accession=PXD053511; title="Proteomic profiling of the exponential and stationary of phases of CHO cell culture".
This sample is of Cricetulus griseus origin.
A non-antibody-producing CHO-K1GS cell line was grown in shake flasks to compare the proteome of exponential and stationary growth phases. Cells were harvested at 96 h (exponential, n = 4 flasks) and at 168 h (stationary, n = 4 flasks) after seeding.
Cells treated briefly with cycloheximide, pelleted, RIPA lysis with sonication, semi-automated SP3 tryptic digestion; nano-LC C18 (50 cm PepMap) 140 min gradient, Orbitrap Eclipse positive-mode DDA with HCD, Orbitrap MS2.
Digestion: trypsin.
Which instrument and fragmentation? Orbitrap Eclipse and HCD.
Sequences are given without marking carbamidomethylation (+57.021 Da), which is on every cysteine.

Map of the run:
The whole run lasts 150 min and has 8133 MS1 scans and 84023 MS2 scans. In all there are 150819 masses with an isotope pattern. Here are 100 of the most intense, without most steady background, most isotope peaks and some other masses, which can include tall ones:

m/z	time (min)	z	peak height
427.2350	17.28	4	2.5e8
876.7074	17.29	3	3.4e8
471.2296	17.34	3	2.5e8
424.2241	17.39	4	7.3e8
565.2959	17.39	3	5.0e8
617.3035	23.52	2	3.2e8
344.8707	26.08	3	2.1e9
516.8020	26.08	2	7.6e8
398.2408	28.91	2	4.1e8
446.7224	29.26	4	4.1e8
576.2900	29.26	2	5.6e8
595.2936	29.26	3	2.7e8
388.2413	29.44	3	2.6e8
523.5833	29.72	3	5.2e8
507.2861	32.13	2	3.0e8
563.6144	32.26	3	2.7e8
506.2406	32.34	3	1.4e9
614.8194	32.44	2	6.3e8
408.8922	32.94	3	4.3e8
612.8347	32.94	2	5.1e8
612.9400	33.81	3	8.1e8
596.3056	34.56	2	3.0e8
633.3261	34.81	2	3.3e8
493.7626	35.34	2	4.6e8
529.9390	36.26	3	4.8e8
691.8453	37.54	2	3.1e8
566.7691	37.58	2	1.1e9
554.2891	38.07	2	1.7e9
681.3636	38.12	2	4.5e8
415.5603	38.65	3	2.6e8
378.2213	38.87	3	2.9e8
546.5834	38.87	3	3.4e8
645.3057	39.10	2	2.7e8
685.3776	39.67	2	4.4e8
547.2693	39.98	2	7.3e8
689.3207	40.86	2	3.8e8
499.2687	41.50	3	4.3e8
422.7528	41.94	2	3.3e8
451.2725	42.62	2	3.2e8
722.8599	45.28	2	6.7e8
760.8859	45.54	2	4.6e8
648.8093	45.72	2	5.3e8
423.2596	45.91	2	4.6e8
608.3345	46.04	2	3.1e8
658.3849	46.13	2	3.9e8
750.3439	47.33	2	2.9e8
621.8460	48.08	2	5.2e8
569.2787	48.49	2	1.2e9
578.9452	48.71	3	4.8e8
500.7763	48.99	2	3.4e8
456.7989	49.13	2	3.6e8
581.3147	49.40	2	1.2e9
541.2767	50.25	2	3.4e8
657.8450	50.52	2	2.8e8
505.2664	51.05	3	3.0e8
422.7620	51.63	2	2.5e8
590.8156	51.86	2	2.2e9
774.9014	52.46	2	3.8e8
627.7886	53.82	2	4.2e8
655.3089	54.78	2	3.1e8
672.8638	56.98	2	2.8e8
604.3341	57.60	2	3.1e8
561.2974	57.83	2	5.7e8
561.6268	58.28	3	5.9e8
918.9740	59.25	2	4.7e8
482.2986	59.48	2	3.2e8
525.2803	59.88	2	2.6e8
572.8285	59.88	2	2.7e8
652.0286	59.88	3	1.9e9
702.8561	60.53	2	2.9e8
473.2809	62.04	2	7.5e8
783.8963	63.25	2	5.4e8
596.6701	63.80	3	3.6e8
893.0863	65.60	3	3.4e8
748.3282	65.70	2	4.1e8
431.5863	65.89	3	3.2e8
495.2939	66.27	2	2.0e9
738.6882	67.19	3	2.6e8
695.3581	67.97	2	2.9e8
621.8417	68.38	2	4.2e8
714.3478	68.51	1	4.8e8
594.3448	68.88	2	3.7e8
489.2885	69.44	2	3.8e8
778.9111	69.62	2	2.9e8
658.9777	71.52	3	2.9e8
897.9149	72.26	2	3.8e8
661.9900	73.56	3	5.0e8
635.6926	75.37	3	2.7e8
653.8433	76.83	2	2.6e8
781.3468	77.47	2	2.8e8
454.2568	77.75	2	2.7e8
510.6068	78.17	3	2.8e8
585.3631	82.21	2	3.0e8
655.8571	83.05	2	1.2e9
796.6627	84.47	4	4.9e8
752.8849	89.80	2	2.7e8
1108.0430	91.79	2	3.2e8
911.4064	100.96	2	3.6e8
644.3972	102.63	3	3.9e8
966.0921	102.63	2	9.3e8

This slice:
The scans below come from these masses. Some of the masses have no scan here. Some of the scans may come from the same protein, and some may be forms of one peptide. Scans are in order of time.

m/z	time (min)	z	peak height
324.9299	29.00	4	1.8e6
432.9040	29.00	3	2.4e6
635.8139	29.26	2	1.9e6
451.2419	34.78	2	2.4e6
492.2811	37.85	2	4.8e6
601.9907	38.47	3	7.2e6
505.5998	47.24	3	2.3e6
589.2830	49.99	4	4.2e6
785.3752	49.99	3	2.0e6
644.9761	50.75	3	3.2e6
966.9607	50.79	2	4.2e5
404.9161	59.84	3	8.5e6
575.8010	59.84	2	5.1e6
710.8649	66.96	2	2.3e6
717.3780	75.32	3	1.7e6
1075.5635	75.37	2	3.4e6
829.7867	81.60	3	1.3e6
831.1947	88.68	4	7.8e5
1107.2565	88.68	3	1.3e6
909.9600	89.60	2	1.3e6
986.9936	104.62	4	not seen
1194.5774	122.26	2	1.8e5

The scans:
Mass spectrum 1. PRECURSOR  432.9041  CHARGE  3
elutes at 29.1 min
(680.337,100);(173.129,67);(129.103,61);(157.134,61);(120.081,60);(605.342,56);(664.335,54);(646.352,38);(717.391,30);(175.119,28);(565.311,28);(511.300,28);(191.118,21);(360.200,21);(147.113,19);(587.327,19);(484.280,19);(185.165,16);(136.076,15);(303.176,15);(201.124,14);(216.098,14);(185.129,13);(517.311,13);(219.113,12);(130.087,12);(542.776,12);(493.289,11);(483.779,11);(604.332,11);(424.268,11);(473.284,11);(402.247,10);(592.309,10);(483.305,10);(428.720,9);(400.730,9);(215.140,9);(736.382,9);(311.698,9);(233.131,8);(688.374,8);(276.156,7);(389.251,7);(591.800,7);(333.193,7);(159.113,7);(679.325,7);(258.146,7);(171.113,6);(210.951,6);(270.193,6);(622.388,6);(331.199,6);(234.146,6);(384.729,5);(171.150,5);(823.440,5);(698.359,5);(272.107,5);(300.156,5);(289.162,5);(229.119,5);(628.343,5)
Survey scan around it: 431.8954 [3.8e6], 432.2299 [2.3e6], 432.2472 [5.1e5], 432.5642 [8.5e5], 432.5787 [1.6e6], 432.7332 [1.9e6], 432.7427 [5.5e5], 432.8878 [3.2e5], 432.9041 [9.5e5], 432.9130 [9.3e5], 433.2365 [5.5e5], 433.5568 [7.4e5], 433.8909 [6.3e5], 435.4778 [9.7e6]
Best hit: IVLDHEKEWK - 0.90
Protein: Arginine--tRNA ligase, cytoplasmic (RARS1, P37880)
Fragment ions:
| m/z | ion |
|---|---|
| 129.103 | y(1)-18 |
| 130.087 | y(1)-17 |
| 147.113 | y(1) |
| 185.165 | a(2) |
| 333.193 | y(2) |
| 428.720 | y(6)^2+ |
| 542.776 | y(8)^2+ |
| 592.309 | y(9)^2+ |
Likely also present: FAEQTLR (2+, m/z 432.73): y(1) 175.119, b(2) 219.113, y(3) 389.251, y(4) 517.311, y(5) 646.352, y(6) 717.391

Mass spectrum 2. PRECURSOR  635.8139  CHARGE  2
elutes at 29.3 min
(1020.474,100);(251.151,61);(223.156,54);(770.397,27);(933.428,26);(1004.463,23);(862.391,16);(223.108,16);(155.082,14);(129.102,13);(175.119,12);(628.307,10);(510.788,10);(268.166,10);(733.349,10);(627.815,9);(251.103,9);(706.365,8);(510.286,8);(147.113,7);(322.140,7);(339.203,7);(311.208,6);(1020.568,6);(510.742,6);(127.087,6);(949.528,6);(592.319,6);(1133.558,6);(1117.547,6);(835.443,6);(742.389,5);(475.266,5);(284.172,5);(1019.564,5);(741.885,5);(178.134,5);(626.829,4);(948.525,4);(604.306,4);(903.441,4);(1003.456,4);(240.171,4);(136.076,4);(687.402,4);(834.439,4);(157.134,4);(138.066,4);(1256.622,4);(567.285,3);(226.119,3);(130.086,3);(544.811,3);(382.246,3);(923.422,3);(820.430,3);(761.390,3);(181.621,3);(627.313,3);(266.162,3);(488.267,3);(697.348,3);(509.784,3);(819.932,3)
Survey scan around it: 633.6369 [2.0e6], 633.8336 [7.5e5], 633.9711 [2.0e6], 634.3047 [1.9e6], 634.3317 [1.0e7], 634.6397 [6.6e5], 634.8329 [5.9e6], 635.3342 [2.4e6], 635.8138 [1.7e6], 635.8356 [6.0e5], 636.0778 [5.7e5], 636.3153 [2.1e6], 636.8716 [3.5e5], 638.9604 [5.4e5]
Best hit: HLPNNEYIDR - 0.90
Protein: Arginine--tRNA ligase, cytoplasmic (RARS1, P37880)
Fragment ions:
| m/z | ion |
|---|---|
| 136.076 | imm. Y |
| 175.119 | y(1) |
| 223.156 | a(2) |
| 251.151 | b(2) |
| 510.742 | y(8)^2+ |
| 567.285 | y(9)^2+ |
| 923.422 | y(7) |
| 1003.456 | y(8)-17 |
| 1020.474 | y(8) |
| 1133.558 | y(9) |

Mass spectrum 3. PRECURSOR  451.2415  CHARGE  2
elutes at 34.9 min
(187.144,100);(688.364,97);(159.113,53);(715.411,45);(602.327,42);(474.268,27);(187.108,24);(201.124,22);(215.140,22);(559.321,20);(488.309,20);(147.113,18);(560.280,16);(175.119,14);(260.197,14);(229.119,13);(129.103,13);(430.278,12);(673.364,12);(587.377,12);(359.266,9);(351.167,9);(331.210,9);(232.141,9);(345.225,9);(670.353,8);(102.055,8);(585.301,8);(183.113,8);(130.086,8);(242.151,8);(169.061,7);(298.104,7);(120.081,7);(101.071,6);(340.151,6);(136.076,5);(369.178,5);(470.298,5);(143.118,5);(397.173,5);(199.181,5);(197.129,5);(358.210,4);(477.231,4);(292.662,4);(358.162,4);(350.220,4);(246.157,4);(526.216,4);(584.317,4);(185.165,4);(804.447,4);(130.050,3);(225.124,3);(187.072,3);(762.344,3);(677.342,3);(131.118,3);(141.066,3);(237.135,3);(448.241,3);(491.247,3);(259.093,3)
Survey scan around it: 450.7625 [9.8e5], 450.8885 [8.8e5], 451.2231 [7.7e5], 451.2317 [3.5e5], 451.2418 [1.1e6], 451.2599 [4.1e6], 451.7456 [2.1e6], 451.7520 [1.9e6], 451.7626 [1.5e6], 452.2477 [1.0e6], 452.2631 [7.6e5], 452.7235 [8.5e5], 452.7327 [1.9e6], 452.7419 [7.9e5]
Best hit: ELDALQGR - 0.80
Protein: Neuronal pentraxin receptor isoform X2 (Nptxr, A0A9J7FHX9), if the peptide is right
Fragment ions:
| m/z | ion |
|---|---|
| 101.071 | imm. Q |
| 102.055 | a(1) |
| 175.119 | y(1) |
| 215.140 | a(2) |
| 225.124 | b(2)-18 |
| 232.141 | y(2) |
| 340.151 | b(3)-18 |
| 358.162 | b(3) |
| 670.353 | b(6) |
Likely also present: SVIQEVAR (2+, m/z 451.26): b(2) 187.108, y(2) 246.157, y(3) 345.225, y(4) 474.268, y(5) 602.327, y(6) 715.411

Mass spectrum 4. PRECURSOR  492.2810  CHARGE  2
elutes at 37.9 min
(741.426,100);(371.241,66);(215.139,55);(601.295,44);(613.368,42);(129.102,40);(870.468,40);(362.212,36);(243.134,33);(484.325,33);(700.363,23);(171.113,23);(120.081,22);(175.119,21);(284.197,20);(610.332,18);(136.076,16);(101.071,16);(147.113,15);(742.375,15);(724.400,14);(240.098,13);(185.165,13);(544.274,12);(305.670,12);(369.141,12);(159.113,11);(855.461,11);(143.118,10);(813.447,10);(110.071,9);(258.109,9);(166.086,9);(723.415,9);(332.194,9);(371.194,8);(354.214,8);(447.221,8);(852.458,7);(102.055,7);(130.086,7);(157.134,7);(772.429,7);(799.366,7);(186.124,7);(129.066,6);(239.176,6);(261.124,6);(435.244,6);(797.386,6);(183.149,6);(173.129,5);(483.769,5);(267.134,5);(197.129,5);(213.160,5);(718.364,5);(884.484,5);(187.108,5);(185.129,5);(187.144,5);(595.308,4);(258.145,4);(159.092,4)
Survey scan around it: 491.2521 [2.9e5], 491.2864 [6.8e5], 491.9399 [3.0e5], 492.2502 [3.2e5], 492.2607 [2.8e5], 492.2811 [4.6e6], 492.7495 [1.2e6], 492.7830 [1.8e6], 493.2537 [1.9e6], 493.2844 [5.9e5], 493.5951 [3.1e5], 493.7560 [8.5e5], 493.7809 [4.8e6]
Best hit: IEQELPVR - 0.99
Protein: Neuronal pentraxin receptor isoform X2 (Nptxr, A0A9J7FHX9)
Fragment ions:
| m/z | ion |
|---|---|
| 101.071 | imm. Q |
| 102.055 | imm. E |
| 175.119 | y(1) |
| 197.129 | PV internal |
| 215.139 | a(2) |
| 240.098 | EQ-18 internal |
| 243.134 | b(2) |
| 258.109 | EQ internal |
| 354.214 | y(3)-17 |
| 362.212 | y(6)-18^2+ |
| 371.194 | b(3) |
| 371.241 | y(3) |
| 483.769 | precursor-17^2+ |
| 484.325 | y(4) |
| 595.308 | b(5)-18 |
| 613.368 | y(5) |
| 723.415 | y(6)-18 |
| 724.400 | y(6)-17 |
| 741.426 | y(6) |
| 852.458 | y(7)-18 |
| 870.468 | y(7) |

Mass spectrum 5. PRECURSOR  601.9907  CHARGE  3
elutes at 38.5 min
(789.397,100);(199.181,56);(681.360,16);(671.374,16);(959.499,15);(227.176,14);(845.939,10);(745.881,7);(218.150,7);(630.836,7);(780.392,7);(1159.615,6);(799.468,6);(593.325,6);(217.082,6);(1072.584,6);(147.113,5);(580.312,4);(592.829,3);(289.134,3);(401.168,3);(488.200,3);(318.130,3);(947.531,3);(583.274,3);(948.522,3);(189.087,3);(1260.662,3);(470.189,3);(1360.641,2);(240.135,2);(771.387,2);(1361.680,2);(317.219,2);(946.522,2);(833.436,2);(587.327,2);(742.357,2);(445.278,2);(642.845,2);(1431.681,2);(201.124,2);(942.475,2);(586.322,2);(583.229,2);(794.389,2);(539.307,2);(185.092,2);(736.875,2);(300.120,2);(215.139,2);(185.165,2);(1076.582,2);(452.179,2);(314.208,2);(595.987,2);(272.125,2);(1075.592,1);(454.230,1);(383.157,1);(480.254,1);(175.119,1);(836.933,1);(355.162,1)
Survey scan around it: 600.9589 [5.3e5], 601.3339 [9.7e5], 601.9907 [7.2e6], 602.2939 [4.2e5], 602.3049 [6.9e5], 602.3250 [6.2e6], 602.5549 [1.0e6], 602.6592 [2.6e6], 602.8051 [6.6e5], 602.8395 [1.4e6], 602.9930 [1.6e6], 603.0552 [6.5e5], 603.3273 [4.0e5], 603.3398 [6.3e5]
Best hit: LISETTSICKPEQVAK - 0.99
Protein: 3-ketodihydrosphingosine reductase (Kdsr, G3HD45)
Fragment ions:
| m/z | ion |
|---|---|
| 147.113 | y(1) |
| 189.087 | TS internal |
| 199.181 | a(2) |
| 201.124 | y(2)-17 |
| 217.082 | SE internal |
| 218.150 | y(2) |
| 227.176 | b(2) |
| 289.134 | CK internal |
| 300.120 | SET-18 internal |
| 314.208 | b(3) |
| 317.219 | y(3) |
| 318.130 | SET internal |
| 355.162 | PEQ internal |
| 445.278 | y(4) |
| 454.230 | PEQV internal |
| 480.254 | y(8)^2+ |
| 580.312 | y(10)^2+ |
| 595.987 | precursor-18^3+ |
| 630.836 | y(11)^2+ |
| 671.374 | y(6) |
| 681.360 | y(12)^2+ |
| 736.875 | y(13)-18^2+ |
| 745.881 | y(13)^2+ |
| 780.392 | y(14)-18^2+ |
| 789.397 | y(14)^2+ |
| 799.468 | y(7) |
| 836.933 | y(15)-18^2+ |
| 845.939 | y(15)^2+ |
| 942.475 | y(8)-17 |
| 959.499 | y(8) |
| 1072.584 | y(9) |
| 1159.615 | y(10) |
| 1260.662 | y(11) |

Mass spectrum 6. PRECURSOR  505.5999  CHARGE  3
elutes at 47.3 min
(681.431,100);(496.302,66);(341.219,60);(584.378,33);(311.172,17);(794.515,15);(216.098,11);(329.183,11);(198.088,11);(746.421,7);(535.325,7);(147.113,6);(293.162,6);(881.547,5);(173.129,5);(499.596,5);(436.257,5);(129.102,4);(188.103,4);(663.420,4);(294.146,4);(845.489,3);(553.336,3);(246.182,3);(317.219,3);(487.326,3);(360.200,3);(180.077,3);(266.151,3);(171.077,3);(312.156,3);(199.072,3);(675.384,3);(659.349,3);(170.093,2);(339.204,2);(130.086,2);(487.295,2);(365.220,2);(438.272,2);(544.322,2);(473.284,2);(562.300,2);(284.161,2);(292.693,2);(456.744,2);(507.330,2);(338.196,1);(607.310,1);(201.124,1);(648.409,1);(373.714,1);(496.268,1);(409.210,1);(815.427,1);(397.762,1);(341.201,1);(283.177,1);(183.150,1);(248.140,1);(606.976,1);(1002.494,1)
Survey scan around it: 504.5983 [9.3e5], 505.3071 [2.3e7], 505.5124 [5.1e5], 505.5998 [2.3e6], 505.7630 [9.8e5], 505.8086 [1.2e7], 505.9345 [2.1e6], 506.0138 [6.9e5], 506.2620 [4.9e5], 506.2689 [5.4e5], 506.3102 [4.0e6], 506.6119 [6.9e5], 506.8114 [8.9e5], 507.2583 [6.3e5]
Best hit: QEVEKELDALQGR - 0.90
Protein: Neuronal pentraxin receptor isoform X2 (Nptxr, A0A9J7FHX9)
Fragment ions:
| m/z | ion |
|---|---|
| 329.183 | a(3) |
| 360.200 | y(3) |
| 473.284 | y(4) |
| 499.596 | precursor-18^3+ |
| 544.322 | y(5) |
| 659.349 | y(6) |
Likely also present: QSLPPGLAVK (2+, m/z 505.31): y(1) 147.113, b(2) 216.098, y(2) 246.182, y(3) 317.219, y(5) 487.326, y(6) 584.378, y(7) 681.431, y(8) 794.515, y(9) 881.547

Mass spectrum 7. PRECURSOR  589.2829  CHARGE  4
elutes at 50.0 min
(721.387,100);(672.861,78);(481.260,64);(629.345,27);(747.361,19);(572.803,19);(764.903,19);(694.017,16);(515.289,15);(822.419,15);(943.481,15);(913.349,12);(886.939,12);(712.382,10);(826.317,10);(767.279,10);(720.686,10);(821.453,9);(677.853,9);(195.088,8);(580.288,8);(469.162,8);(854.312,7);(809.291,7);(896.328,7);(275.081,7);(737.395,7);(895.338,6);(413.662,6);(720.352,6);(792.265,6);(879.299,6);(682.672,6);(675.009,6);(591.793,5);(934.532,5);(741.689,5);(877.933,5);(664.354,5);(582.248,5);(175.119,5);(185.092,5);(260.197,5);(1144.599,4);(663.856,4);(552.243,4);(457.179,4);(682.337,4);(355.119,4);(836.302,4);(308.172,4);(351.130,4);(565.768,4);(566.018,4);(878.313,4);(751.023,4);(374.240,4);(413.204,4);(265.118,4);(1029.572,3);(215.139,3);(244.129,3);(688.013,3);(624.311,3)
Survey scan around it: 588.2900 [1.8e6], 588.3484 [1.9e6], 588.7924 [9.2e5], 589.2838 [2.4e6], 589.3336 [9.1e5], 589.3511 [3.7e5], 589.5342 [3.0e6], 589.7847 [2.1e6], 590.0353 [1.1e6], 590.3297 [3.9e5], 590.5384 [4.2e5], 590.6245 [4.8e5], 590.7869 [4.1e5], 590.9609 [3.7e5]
Best hit: NCGHLEDSPSLDQLREENLK - 0.99
Protein: Arginine--tRNA ligase, cytoplasmic (RARS1, P37880)
Fragment ions:
| m/z | ion |
|---|---|
| 185.092 | SP internal |
| 195.088 | GH internal |
| 260.197 | y(2) |
| 275.081 | b(2) |
| 308.172 | GHL internal |
| 355.119 | CGH internal |
| 374.240 | y(3) |
| 413.204 | PSLD internal |
| 413.662 | b(7)^2+ |
| 457.179 | b(8)^2+ |
| 469.162 | b(4) |
| 481.260 | y(12)^3+ |
| 515.289 | y(8)^2+ |
| 572.803 | y(9)^2+ |
| 582.248 | b(5) |
| 629.345 | y(10)^2+ |
| 663.856 | y(11)-18^2+ |
| 664.354 | y(11)-17^2+ |
| 672.861 | y(11)^2+ |
| 675.009 | y(17)^3+ |
| 694.017 | y(18)^3+ |
| 712.382 | y(12)-18^2+ |
| 721.387 | y(12)^2+ |
| 747.361 | y(19)^3+ |
| 764.903 | y(13)^2+ |
| 809.291 | b(7)-17 |
| 822.419 | y(14)^2+ |
| 826.317 | b(7) |
| 877.933 | y(15)-18^2+ |
| 886.939 | y(15)^2+ |
| 895.338 | b(8)-18 |
| 896.328 | b(8)-17 |
| 913.349 | b(8) |
| 943.481 | y(16)^2+ |
| 1029.572 | y(8) |
| 1144.599 | y(9) |

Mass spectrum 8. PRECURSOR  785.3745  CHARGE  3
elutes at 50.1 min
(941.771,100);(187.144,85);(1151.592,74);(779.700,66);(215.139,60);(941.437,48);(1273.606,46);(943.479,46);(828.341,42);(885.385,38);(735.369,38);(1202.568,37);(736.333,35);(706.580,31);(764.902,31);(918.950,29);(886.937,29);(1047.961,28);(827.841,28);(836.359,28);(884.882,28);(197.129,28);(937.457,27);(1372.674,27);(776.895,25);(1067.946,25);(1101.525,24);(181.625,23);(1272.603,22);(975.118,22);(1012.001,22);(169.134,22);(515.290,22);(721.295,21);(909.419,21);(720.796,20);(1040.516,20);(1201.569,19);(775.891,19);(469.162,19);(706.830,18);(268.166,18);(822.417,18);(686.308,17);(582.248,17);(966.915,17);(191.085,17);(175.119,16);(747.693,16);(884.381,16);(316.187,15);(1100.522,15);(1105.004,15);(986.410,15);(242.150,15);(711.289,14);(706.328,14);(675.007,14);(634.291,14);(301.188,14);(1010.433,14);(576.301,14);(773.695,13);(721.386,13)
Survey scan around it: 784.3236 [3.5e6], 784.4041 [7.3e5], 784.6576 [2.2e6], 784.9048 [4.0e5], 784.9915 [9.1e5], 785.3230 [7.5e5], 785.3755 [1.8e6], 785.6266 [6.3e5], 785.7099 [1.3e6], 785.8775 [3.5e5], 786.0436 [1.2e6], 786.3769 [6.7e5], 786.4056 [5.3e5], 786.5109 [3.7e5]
Same neutral mass as scan 7, in a different charge state and at about the same time. The peaks in common include that scan's b(5), y(8)^2+, y(12)^2+, y(13)^2+, y(14)^2+, y(15)^2+, y(16)^2+ and y(17)^3+.
Best hit: NCGHLEDSPSLDQLREENLK - 0.90
Protein: Arginine--tRNA ligase, cytoplasmic (RARS1, P37880)
Fragment ions:
| m/z | ion |
|---|---|
| 469.162 | b(4) |
| 515.290 | y(8)^2+ |
| 582.248 | b(5) |
| 675.007 | y(17)^3+ |
| 711.289 | b(6) |
| 721.386 | y(12)^2+ |
| 764.902 | y(13)^2+ |
| 779.700 | precursor-17^3+ |
| 822.417 | y(14)^2+ |
| 886.937 | y(15)^2+ |
| 943.479 | y(16)^2+ |
| 1012.001 | y(17)^2+ |
| 1040.516 | y(18)^2+ |
| 1047.961 | b(18)^2+ |

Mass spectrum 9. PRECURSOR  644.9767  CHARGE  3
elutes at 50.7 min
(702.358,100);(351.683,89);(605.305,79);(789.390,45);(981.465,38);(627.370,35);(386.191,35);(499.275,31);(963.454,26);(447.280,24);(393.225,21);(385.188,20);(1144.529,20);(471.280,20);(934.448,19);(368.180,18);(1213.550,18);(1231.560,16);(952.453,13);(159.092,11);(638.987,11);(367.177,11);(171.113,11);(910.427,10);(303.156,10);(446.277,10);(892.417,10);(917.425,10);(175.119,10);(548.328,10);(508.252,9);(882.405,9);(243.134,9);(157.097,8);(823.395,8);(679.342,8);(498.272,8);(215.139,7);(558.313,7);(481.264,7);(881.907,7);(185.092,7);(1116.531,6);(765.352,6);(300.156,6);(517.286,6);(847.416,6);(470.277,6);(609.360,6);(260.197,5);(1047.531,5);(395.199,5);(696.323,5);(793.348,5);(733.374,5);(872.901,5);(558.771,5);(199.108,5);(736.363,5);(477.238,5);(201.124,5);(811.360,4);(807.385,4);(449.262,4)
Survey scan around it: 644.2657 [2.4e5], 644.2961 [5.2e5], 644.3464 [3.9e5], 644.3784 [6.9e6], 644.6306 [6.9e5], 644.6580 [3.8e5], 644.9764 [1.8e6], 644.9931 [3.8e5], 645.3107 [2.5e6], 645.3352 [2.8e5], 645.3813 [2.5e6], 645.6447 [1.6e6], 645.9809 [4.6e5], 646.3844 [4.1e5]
Best hit: VAELEHGSSAYSPPDAFR - 0.99
Protein: Neuronal pentraxin receptor isoform X2 (Nptxr, A0A9J7FHX9)
Fragment ions:
| m/z | ion |
|---|---|
| 157.097 | SP-28 internal |
| 171.113 | b(2) |
| 175.119 | y(1) |
| 185.092 | SP internal |
| 215.139 | EL-28 internal |
| 243.134 | EL internal |
| 300.156 | b(3) |
| 303.156 | y(5)^2+ |
| 351.683 | y(6)^2+ |
| 386.191 | y(7)-18^2+ |
| 393.225 | y(3) |
| 395.199 | y(7)^2+ |
| 508.252 | y(4) |
| 605.305 | y(5) |
| 679.342 | b(6) |
| 696.323 | y(13)^2+ |
| 702.358 | y(6) |
| 736.363 | b(7) |
| 789.390 | y(7) |
| 823.395 | b(8) |
| 872.901 | y(16)-18^2+ |
| 881.907 | y(16)^2+ |
| 882.405 | y(16)^2+ isotope |
| 892.417 | b(9)-18 |
| 910.427 | b(9) |
| 917.425 | y(17)^2+ |
| 934.448 | y(8)-18 |
| 952.453 | y(8) |
| 963.454 | b(10)-18 |
| 981.465 | b(10) |
| 1116.531 | a(11) |
| 1144.529 | b(11) |
| 1213.550 | b(12)-18 |
| 1231.560 | b(12) |

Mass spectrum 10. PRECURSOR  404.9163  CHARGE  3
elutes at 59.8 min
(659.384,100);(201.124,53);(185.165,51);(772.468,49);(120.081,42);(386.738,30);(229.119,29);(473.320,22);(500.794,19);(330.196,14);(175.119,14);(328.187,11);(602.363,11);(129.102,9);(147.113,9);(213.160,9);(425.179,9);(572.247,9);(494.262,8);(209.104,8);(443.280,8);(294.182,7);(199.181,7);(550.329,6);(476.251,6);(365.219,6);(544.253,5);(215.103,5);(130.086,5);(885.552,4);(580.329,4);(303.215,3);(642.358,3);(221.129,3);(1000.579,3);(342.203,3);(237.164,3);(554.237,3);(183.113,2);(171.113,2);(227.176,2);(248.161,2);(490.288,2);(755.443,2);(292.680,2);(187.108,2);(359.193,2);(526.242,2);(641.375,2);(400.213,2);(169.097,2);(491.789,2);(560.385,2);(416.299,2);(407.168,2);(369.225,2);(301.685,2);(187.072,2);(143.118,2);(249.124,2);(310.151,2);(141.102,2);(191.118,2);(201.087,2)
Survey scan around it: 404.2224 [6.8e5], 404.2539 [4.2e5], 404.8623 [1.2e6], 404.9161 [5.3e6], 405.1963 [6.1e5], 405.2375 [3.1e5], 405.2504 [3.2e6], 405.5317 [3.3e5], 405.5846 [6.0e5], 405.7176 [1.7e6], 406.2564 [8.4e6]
Best hit: LVDLLGEGLKR - 0.99
Protein: Arginine--tRNA ligase, cytoplasmic (RARS1, P37880)
Fragment ions:
| m/z | ion |
|---|---|
| 143.118 | LG-28 internal |
| 171.113 | LG internal |
| 175.119 | y(1) |
| 185.165 | a(2) |
| 187.072 | GE internal |
| 187.108 | VD-28 internal |
| 199.181 | LL-28 internal |
| 201.124 | DL-28 internal |
| 213.160 | b(2) |
| 215.103 | VD internal |
| 227.176 | LL internal |
| 229.119 | DL internal |
| 237.164 | y(4)^2+ |
| 292.680 | y(5)-18^2+ |
| 301.685 | y(5)^2+ |
| 303.215 | y(2) |
| 328.187 | b(3) |
| 330.196 | y(6)^2+ |
| 342.203 | DLL internal |
| 386.738 | y(7)^2+ |
| 416.299 | y(3) |
| 443.280 | y(8)^2+ |
| 473.320 | y(4) |
| 491.789 | y(9)-18^2+ |
| 500.794 | y(9)^2+ |
| 550.329 | y(10)^2+ |
| 602.363 | y(5) |
| 641.375 | y(6)-18 |
| 642.358 | y(6)-17 |
| 659.384 | y(6) |
| 755.443 | y(7)-17 |
| 772.468 | y(7) |
| 885.552 | y(8) |
| 1000.579 | y(9) |

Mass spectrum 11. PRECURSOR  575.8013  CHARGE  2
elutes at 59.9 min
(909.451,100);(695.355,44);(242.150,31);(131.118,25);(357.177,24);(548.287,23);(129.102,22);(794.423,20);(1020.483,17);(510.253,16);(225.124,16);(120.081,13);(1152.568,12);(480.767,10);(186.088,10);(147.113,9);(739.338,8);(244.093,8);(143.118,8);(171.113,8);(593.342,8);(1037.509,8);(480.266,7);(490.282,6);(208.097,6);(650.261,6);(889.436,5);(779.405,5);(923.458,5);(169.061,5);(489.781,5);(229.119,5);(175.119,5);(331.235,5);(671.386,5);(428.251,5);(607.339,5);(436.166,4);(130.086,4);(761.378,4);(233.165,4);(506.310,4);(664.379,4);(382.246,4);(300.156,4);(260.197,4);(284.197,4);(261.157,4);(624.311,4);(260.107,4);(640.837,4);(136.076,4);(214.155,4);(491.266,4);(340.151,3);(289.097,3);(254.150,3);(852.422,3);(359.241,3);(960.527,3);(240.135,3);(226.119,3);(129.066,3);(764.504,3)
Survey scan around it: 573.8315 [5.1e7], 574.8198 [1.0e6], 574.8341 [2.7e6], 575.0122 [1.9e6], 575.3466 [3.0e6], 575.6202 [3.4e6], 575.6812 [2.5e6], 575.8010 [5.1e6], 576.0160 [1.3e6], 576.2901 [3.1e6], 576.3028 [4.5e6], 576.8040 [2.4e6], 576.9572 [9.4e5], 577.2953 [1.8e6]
Best hit: LQDVFGCAIK - 0.99
Protein: Arginine--tRNA ligase, cytoplasmic (RARS1, P37880)
Fragment ions:
| m/z | ion |
|---|---|
| 120.081 | imm. F |
| 129.102 | y(1)-18 |
| 130.086 | y(1)-17 |
| 147.113 | y(1) |
| 214.155 | a(2) |
| 225.124 | b(2)-17 |
| 242.150 | b(2) |
| 244.093 | QD internal |
| 260.197 | y(2) |
| 289.097 | GCA internal |
| 331.235 | y(3) |
| 340.151 | b(3)-17 |
| 357.177 | b(3) |
| 436.166 | FGCA internal |
| 491.266 | y(4) |
| 510.253 | y(9)-18^2+ |
| 548.287 | y(5) |
| 695.355 | y(6) |
| 794.423 | y(7) |
| 909.451 | y(8) |
| 1020.483 | y(9)-17 |
| 1037.509 | y(9) |
Likely also present: GQMQKPFEDASFALR (3+, m/z 575.62): y(1) 175.119, b(2) 186.088, y(3) 359.241, y(4) 506.310, y(5) 593.342, y(6) 664.379, y(7) 779.405, y(10) 1152.568

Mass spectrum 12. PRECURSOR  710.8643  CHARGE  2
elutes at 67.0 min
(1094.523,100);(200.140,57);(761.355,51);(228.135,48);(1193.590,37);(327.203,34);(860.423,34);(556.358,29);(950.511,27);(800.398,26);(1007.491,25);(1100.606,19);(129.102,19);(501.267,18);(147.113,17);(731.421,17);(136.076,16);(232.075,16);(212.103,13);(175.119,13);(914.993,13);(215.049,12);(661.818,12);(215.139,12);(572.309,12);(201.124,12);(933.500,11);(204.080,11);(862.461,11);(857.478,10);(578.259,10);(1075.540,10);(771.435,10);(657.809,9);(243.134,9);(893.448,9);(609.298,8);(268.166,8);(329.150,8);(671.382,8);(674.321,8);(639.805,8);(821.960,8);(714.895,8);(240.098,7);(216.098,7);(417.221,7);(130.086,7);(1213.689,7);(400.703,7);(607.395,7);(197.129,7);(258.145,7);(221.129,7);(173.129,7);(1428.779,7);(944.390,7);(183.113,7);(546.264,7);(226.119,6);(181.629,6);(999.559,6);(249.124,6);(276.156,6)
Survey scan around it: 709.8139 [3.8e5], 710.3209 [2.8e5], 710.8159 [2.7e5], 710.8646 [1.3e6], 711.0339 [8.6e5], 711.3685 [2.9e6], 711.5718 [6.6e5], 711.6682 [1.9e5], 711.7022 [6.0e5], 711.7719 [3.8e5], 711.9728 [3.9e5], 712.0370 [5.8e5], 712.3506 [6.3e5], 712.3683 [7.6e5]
Best hit: NLVSFVSQEAGNR - 0.99
Protein: Transmembrane protein (H671_4g13125, A0A061I2J5)
Fragment ions:
| m/z | ion |
|---|---|
| 175.119 | y(1) |
| 200.140 | a(2) |
| 216.098 | SQ internal |
| 228.135 | b(2) |
| 327.203 | b(3) |
| 329.150 | y(6)-17^2+ |
| 417.221 | y(4) |
| 546.264 | y(5) |
| 674.321 | y(6) |
| 761.355 | y(7) |
| 860.423 | y(8) |
| 1007.491 | y(9) |
| 1075.540 | b(10) |
| 1094.523 | y(10) |
| 1193.590 | y(11) |

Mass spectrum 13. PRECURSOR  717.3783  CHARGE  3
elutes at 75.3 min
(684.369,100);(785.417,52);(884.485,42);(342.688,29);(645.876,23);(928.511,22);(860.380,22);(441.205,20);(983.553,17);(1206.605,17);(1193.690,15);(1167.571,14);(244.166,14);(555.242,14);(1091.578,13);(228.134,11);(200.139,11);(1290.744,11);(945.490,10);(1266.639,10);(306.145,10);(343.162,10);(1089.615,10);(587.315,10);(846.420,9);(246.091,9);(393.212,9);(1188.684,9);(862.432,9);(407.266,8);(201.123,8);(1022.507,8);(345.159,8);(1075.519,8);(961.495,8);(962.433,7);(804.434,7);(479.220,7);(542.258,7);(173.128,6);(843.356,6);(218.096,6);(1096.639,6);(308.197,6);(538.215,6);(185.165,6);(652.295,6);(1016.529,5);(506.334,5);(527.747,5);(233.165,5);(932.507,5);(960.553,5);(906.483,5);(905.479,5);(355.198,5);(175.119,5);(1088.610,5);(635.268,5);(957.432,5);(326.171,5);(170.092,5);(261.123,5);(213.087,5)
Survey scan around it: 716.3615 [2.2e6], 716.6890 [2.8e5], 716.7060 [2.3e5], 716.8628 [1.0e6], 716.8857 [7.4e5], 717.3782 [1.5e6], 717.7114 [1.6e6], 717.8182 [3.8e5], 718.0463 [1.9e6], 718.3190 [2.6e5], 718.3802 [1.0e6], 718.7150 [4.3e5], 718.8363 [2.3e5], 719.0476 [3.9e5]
Best hit: AAYPDLDNPPLVVTPSQQPK - 0.99
Protein: Arginine--tRNA ligase, cytoplasmic (RARS1, P37880)
Fragment ions:
| m/z | ion |
|---|---|
| 173.128 | VT-28 internal |
| 201.123 | VT internal |
| 213.087 | PD internal |
| 244.166 | y(2) |
| 261.123 | YP internal |
| 306.145 | b(3) |
| 308.197 | PPL internal |
| 326.171 | PDL internal |
| 342.688 | y(6)^2+ |
| 343.162 | LDN internal |
| 355.198 | y(3)-17 |
| 393.212 | y(7)^2+ |
| 407.266 | PPLV internal |
| 506.334 | PPLVV internal |
| 555.242 | PDLDN internal |
| 587.315 | y(5) |
| 645.876 | y(12)^2+ |
| 652.295 | PDLDNP internal |
| 684.369 | y(6) |
| 785.417 | y(7) |
| 843.356 | b(8)-17 |
| 860.380 | b(8) |
| 884.485 | y(8) |
| 957.432 | b(9) |
| 983.553 | y(9) |
| 1096.639 | y(10) |
| 1167.571 | b(11) |
| 1193.690 | y(11) |
| 1266.639 | b(12) |
| 1290.744 | y(12) |

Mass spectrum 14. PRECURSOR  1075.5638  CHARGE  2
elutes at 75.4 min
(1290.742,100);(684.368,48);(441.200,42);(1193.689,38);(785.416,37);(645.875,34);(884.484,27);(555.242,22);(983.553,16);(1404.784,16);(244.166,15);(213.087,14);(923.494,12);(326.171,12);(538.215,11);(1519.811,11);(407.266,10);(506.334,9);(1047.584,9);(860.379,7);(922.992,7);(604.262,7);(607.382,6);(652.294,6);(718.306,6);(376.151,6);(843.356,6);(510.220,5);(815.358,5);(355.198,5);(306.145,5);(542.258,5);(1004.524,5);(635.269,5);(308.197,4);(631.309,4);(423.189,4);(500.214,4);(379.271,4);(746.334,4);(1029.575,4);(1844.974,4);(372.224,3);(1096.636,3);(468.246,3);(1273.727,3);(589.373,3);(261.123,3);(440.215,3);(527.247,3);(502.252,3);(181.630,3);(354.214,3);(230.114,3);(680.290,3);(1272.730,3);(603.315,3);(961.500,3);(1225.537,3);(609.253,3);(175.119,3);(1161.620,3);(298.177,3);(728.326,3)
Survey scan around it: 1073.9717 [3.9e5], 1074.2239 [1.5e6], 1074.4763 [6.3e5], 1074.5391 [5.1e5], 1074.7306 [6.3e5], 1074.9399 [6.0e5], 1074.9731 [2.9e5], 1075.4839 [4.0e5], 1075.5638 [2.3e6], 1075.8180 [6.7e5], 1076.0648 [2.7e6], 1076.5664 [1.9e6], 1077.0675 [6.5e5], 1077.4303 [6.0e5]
The same neutral mass as scan 13, in a different charge state and at about the same time. Shared peaks include scan 13's y(6), y(7), y(8), y(9), y(10), y(11), y(12) and y(12)^2+.
Best hit: AAYPDLDNPPLVVTPSQQPK - 0.99
Protein: Arginine--tRNA ligase, cytoplasmic (RARS1, P37880)
Fragment ions:
| m/z | ion |
|---|---|
| 213.087 | PD internal |
| 244.166 | y(2) |
| 261.123 | YP internal |
| 298.177 | VTP internal |
| 306.145 | b(3) |
| 308.197 | PPL internal |
| 326.171 | PDL internal |
| 354.214 | y(3)-18 |
| 355.198 | y(3)-17 |
| 372.224 | y(3) |
| 376.151 | YPD internal |
| 407.266 | PPLV internal |
| 440.215 | LDNP internal |
| 441.200 | PDLD internal |
| 500.214 | b(5)-18 |
| 506.334 | PPLVV internal |
| 555.242 | PDLDN internal |
| 603.315 | a(6) |
| 607.382 | PPLVVT internal |
| 631.309 | b(6) |
| 645.875 | y(12)^2+ |
| 652.294 | PDLDNP internal |
| 684.368 | y(6) |
| 728.326 | b(7)-18 |
| 746.334 | b(7) |
| 785.416 | y(7) |
| 843.356 | b(8)-17 |
| 860.379 | b(8) |
| 884.484 | y(8) |
| 922.992 | y(17)^2+ |
| 923.494 | y(17)^2+ isotope |
| 983.553 | y(9) |
| 1004.524 | y(18)^2+ |
| 1096.636 | y(10) |
| 1193.689 | y(11) |
| 1272.730 | y(12)-18 |
| 1273.727 | y(12)-17 |
| 1290.742 | y(12) |
| 1404.784 | y(13) |
| 1519.811 | y(14) |
| 1844.974 | y(17) |

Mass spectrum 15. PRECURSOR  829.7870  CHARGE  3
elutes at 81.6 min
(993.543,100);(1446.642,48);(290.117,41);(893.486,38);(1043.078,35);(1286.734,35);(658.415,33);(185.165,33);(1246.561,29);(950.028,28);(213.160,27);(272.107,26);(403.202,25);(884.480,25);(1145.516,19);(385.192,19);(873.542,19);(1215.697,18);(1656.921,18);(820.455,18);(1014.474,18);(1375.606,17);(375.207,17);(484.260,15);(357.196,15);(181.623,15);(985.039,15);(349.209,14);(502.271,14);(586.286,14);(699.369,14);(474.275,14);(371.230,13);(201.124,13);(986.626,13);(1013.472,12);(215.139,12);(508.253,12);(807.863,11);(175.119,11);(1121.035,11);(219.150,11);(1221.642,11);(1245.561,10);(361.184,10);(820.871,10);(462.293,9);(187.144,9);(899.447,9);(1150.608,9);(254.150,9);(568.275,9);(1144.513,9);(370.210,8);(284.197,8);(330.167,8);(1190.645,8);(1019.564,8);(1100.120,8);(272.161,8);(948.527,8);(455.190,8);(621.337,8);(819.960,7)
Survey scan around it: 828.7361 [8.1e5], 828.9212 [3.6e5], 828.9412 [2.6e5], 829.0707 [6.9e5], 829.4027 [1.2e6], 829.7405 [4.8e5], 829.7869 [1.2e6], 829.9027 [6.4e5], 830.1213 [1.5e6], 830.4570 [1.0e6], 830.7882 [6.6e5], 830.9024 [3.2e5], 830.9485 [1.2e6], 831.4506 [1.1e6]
Best hit: MGTLVSLEPSSVANDISKPVLTTK - 0.99
Protein: Transmembrane protein (H671_4g13125, A0A061I2J5)
Fragment ions:
| m/z | ion |
|---|---|
| 187.144 | TL-28 internal |
| 201.124 | SL internal |
| 215.139 | TL internal |
| 254.150 | GTL-18 internal |
| 272.107 | b(3)-18 |
| 272.161 | GTL internal |
| 290.117 | b(3) |
| 330.167 | SLE internal |
| 349.209 | y(3) |
| 371.230 | GTLV internal |
| 375.207 | a(4) |
| 385.192 | b(4)-18 |
| 403.202 | b(4) |
| 462.293 | y(4) |
| 474.275 | a(5) |
| 484.260 | b(5)-18 |
| 502.271 | b(5) |
| 658.415 | y(6) |
| 819.960 | y(16)-18^2+ |
| 820.455 | y(16)-17^2+ |
| 873.542 | y(8) |
| 884.480 | y(17)-18^2+ |
| 893.486 | y(17)^2+ |
| 950.028 | y(18)^2+ |
| 985.039 | y(19)-17^2+ |
| 986.626 | y(9) |
| 993.543 | y(19)^2+ |
| 1043.078 | y(20)^2+ |
| 1215.697 | y(11) |
| 1286.734 | y(12) |
| 1656.921 | y(16) |
Likely also present: IVAETMDNYLFGER (2+, m/z 829.40): y(1) 175.119, b(2) 213.160, b(3) 284.197, y(3) 361.184, y(4) 508.253, y(5) 621.337, y(8) 1013.472, y(9) 1144.513, y(10) 1245.561

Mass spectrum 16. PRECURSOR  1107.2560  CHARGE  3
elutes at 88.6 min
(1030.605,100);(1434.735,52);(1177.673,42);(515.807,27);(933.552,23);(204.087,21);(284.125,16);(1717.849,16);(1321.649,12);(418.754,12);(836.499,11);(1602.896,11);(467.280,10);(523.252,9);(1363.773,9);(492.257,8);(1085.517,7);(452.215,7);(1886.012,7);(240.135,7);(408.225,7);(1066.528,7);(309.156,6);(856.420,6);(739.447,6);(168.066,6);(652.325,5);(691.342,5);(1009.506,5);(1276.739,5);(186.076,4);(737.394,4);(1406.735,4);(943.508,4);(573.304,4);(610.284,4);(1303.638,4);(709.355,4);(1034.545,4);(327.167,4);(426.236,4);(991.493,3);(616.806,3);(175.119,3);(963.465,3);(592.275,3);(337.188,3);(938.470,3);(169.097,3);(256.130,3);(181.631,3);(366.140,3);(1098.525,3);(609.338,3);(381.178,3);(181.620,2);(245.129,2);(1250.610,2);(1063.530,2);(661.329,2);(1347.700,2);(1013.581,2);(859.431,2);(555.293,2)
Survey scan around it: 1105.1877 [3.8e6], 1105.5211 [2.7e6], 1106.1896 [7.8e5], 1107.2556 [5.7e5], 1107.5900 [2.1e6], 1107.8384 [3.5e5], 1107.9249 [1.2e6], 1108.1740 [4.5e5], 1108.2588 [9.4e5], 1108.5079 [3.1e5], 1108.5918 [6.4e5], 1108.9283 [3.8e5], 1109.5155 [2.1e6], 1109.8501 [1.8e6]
Best hit: SLSALHGAGGSAGPSALPGEPAASVFPPPPGPLLSR - 0.90
Protein: Neuronal pentraxin receptor isoform X2 (Nptxr, A0A9J7FHX9)
Fragment ions:
| m/z | ion |
|---|---|
| 169.097 | PA internal |
| 175.119 | y(1) |
| 240.135 | PAA internal |
| 245.129 | FP internal |
| 256.130 | PSA internal |
| 284.125 | PGE internal |
| 327.167 | PAAS internal |
| 381.178 | PGEP internal |
| 418.754 | y(8)^2+ |
| 426.236 | PAASV internal |
| 452.215 | PGEPA internal |
| 467.280 | y(9)^2+ |
| 515.807 | y(10)^2+ |
| 523.252 | PGEPAA internal |
| 573.304 | PAASVF internal |
| 609.338 | b(6) |
| 616.806 | b(15)-18^2+ |
| 652.325 | b(16)-18^2+ |
| 661.329 | b(16)^2+ |
| 737.394 | b(8) |
| 739.447 | y(7) |
| 836.499 | y(8) |
| 859.431 | b(20)^2+ |
| 933.552 | y(9) |
| 938.470 | b(11) |
| 943.508 | y(19)^2+ |
| 991.493 | b(12)-18 |
| 1009.506 | b(12) |
| 1013.581 | y(10)-17 |
| 1030.605 | y(10) |
| 1066.528 | b(13) |
| 1177.673 | y(11) |
| 1250.610 | b(15) |
| 1276.739 | y(12) |
| 1303.638 | b(16)-18 |
| 1321.649 | b(16) |
| 1347.700 | y(30)-17^2+ |
| 1363.773 | y(13) |
| 1406.735 | a(17) |
| 1434.735 | b(17) |
| 1602.896 | y(16) |
| 1717.849 | b(20) |
| 1886.012 | y(19) |

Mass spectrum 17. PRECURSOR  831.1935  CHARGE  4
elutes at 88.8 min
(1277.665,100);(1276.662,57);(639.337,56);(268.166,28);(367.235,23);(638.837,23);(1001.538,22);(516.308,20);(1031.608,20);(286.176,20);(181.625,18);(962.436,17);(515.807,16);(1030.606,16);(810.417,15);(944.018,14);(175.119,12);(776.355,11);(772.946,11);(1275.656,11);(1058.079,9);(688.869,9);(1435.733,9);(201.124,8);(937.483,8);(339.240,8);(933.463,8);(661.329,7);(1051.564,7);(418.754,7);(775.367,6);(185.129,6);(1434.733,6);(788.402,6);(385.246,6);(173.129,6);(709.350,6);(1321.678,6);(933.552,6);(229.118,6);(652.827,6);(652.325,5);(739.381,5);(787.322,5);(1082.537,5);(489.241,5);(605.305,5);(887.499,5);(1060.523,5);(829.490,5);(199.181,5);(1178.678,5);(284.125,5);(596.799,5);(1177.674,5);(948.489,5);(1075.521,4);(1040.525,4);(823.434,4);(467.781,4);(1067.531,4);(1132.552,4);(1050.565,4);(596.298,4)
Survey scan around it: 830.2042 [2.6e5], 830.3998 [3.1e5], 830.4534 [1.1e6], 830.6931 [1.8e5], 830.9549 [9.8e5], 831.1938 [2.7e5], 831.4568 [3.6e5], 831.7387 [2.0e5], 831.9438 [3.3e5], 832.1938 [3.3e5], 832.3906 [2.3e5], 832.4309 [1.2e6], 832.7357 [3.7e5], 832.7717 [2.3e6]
Best hit: SLSALHGAGGSAGPSALPGEPAASVFPPPPGPLLSR at M+2 - 0.60
Protein: Neuronal pentraxin receptor isoform X2 (Nptxr, A0A9J7FHX9), if the peptide is right
Fragment ions:
| m/z | ion |
|---|---|
| 173.129 | a(2) |
| 175.119 | y(1) |
| 201.124 | b(2) |
| 418.754 | y(8)^2+ |
| 515.807 | y(10)^2+ |
| 516.308 | y(10)^2+ isotope |
| 652.325 | b(16)-18^2+ |
| 652.827 | b(16)-18^2+ isotope |
| 661.329 | b(16)^2+ |
| 933.552 | y(9) |
| 1030.606 | y(10) |
| 1031.608 | y(10) isotope |
| 1177.674 | y(11) |
| 1178.678 | y(11) isotope |
| 1434.733 | b(17) |
| 1435.733 | b(17) isotope |

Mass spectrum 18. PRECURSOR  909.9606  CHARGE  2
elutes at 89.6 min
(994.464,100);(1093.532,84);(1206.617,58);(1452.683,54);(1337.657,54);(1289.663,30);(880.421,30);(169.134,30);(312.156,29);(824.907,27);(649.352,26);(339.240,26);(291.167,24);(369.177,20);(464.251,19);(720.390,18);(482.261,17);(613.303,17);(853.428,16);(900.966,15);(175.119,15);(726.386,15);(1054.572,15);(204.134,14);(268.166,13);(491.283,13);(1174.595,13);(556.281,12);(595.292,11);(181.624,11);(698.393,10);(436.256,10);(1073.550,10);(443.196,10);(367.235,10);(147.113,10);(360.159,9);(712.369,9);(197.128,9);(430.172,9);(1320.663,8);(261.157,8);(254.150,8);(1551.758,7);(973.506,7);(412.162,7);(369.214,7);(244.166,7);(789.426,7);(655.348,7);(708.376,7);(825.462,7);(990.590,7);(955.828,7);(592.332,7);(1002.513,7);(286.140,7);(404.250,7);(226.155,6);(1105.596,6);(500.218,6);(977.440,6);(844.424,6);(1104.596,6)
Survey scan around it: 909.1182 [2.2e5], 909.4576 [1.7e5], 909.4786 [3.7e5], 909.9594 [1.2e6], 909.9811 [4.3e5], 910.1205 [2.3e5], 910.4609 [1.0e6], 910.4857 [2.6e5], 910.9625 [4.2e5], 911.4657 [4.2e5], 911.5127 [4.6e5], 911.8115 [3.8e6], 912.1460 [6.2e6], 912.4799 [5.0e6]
Best hit: LGPVDMLVNCAGTSLSGK - 0.99
Protein: 3-ketodihydrosphingosine reductase (Kdsr, G3HD45)
Fragment ions:
| m/z | ion |
|---|---|
| 147.113 | y(1) |
| 169.134 | PV-28 internal |
| 197.128 | PV internal |
| 204.134 | y(2) |
| 254.150 | GPV internal |
| 268.166 | b(3) |
| 291.167 | y(3) |
| 312.156 | PVD internal |
| 339.240 | a(4) |
| 360.159 | DML internal |
| 367.235 | b(4) |
| 369.177 | GPVD internal |
| 404.250 | y(4) |
| 443.196 | PVDM internal |
| 464.251 | b(5)-18 |
| 482.261 | b(5) |
| 491.283 | y(5) |
| 556.281 | PVDML internal |
| 592.332 | y(6) |
| 595.292 | b(6)-18 |
| 613.303 | b(6) |
| 649.352 | y(7) |
| 655.348 | PVDMLV internal |
| 698.393 | a(7) |
| 708.376 | b(7)-18 |
| 720.390 | y(8) |
| 726.386 | b(7) |
| 824.907 | y(16)^2+ |
| 825.462 | b(8) |
| 880.421 | y(9) |
| 977.440 | y(10)-17 |
| 994.464 | y(10) |
| 1093.532 | y(11) |
| 1206.617 | y(12) |
| 1337.657 | y(13) |
| 1452.683 | y(14) |
| 1551.758 | y(15) |
Likely also present: LPGTIYTAAEEIEAVGGK (2+, m/z 909.98): y(3) 261.157, b(4) 369.214, y(10) 1002.513, y(11) 1073.550, y(12) 1174.595

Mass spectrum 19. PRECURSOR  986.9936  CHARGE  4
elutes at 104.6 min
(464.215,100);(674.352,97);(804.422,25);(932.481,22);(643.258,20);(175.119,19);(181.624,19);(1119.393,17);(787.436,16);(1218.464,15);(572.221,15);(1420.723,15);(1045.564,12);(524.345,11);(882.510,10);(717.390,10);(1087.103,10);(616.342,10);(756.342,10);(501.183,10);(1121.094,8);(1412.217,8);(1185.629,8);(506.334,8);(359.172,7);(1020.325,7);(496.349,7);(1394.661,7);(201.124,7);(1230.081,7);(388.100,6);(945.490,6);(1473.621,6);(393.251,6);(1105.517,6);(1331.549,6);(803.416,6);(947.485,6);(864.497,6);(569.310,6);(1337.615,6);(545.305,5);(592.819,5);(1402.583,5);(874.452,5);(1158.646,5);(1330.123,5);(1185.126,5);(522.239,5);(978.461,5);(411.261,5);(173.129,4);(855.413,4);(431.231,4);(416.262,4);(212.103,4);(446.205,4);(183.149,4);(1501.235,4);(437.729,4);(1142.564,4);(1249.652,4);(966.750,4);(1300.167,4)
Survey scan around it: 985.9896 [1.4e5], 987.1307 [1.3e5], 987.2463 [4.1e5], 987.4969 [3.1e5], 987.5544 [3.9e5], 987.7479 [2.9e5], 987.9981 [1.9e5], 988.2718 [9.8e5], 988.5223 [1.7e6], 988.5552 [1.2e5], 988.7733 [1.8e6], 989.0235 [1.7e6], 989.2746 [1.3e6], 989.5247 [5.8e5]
Best hit: FLCTPLAAACPSGTEQGDAAGERAELLLLQSTAEQLR - 0.99
Protein: Neuronal pentraxin receptor isoform X2 (Nptxr, A0A9J7FHX9)
Fragment ions:
| m/z | ion |
|---|---|
| 175.119 | y(1) |
| 416.262 | y(3) |
| 522.239 | b(4) |
| 545.305 | y(4) |
| 616.342 | y(5) |
| 717.390 | y(6) |
| 803.416 | b(7) |
| 804.422 | y(7) |
| 874.452 | b(8) |
| 932.481 | y(8) |
| 945.490 | b(9) |
| 947.485 | y(27)^3+ |
| 1045.564 | y(9) |
| 1105.517 | b(10) |
| 1121.094 | y(21)^2+ |
| 1158.646 | y(10) |
| 1185.126 | y(22)^2+ |
| 1185.629 | y(22)^2+ isotope |
| 1249.652 | y(23)^2+ |
| 1300.167 | y(24)^2+ |
| 1337.615 | b(26)^2+ |
| 1412.217 | y(27)-17^2+ |
| 1420.723 | y(27)^2+ |

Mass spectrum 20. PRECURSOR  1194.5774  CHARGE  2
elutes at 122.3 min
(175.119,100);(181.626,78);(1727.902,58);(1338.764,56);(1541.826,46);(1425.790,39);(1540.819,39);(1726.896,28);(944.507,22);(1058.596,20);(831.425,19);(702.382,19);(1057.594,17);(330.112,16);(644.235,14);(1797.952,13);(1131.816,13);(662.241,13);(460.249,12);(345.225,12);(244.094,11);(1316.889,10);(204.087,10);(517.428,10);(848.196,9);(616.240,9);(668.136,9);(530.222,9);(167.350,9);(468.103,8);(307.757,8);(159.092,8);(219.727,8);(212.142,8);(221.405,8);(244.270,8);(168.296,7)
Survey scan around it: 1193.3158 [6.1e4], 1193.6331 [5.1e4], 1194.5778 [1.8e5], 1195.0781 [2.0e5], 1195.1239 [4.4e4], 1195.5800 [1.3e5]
Best hit: DTMADGAWDSPALLLELEDAVR - 0.99
Protein: Neuronal pentraxin receptor isoform X2 (Nptxr, A0A9J7FHX9)
Fragment ions:
| m/z | ion |
|---|---|
| 159.092 | imm. W |
| 175.119 | y(1) |
| 244.094 | ADG internal |
| 330.112 | b(3)-18 |
| 345.225 | y(3) |
| 460.249 | y(4) |
| 644.235 | b(7)-18 |
| 662.241 | b(7) |
| 702.382 | y(6) |
| 831.425 | y(7) |
| 944.507 | y(8) |
| 1057.594 | y(9) |
| 1058.596 | y(9) isotope |
| 1338.764 | y(12) |
| 1425.790 | y(13) |
| 1540.819 | y(14) |
| 1541.826 | y(14) isotope |
| 1726.896 | y(15) |
| 1797.952 | y(16) |

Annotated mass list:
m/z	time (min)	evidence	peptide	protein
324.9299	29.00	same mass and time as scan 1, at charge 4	IVLDHEKEWK	RARS1
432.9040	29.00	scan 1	IVLDHEKEWK	RARS1
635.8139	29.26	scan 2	HLPNNEYIDR	RARS1
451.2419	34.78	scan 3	ELDALQGR (uncertain)	Nptxr, if the peptide is right
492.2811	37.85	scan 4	IEQELPVR	Nptxr
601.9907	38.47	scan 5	LISETTSICKPEQVAK	Kdsr
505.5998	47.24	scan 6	QEVEKELDALQGR	Nptxr
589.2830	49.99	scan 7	NCGHLEDSPSLDQLREENLK	RARS1
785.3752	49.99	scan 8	NCGHLEDSPSLDQLREENLK	RARS1
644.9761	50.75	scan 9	VAELEHGSSAYSPPDAFR	Nptxr
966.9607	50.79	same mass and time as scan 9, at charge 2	VAELEHGSSAYSPPDAFR	Nptxr
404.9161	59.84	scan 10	LVDLLGEGLKR	RARS1
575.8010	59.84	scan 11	LQDVFGCAIK	RARS1
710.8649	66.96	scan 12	NLVSFVSQEAGNR	Transmembrane protein (A0A061I2J5)
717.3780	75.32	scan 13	AAYPDLDNPPLVVTPSQQPK	RARS1
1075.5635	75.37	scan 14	AAYPDLDNPPLVVTPSQQPK	RARS1
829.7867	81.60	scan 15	MGTLVSLEPSSVANDISKPVLTTK	Transmembrane protein (A0A061I2J5)
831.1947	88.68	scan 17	SLSALHGAGGSAGPSALPGEPAASVFPPPPGPLLSR at M+2 (uncertain)	Nptxr, if the peptide is right
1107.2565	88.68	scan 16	SLSALHGAGGSAGPSALPGEPAASVFPPPPGPLLSR	Nptxr
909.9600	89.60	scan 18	LGPVDMLVNCAGTSLSGK	Kdsr
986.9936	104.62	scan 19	FLCTPLAAACPSGTEQGDAAGERAELLLLQSTAEQLR	Nptxr
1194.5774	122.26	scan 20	DTMADGAWDSPALLLELEDAVR	Nptxr

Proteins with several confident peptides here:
- Scans 1, 2, 7, 8, 10, 11, 13 and 14: 6 peptides of Arginine--tRNA ligase, cytoplasmic (RARS1, P37880). These scans cover residues 31-50, 81-110, 145-154, 463-473 and 565-574 of its 661 residues.
- Scans 4, 6, 9, 16, 19 and 20: 6 peptides of Neuronal pentraxin receptor isoform X2 (Nptxr, A0A9J7FHX9). These scans cover residues 192-264, 307-328, 337-344 and 392-422 of its 627 residues. Scans 3 and 17 may belong here too.
- Scans 5 and 18: 2 peptides of 3-ketodihydrosphingosine reductase (Kdsr, G3HD45). These scans cover residues 112-129 and 237-252 of its 332 residues.
- Scans 12 and 15: 2 peptides of Transmembrane protein (H671_4g13125, A0A061I2J5). These scans cover residues 42-65 and 81-93 of its 475 residues.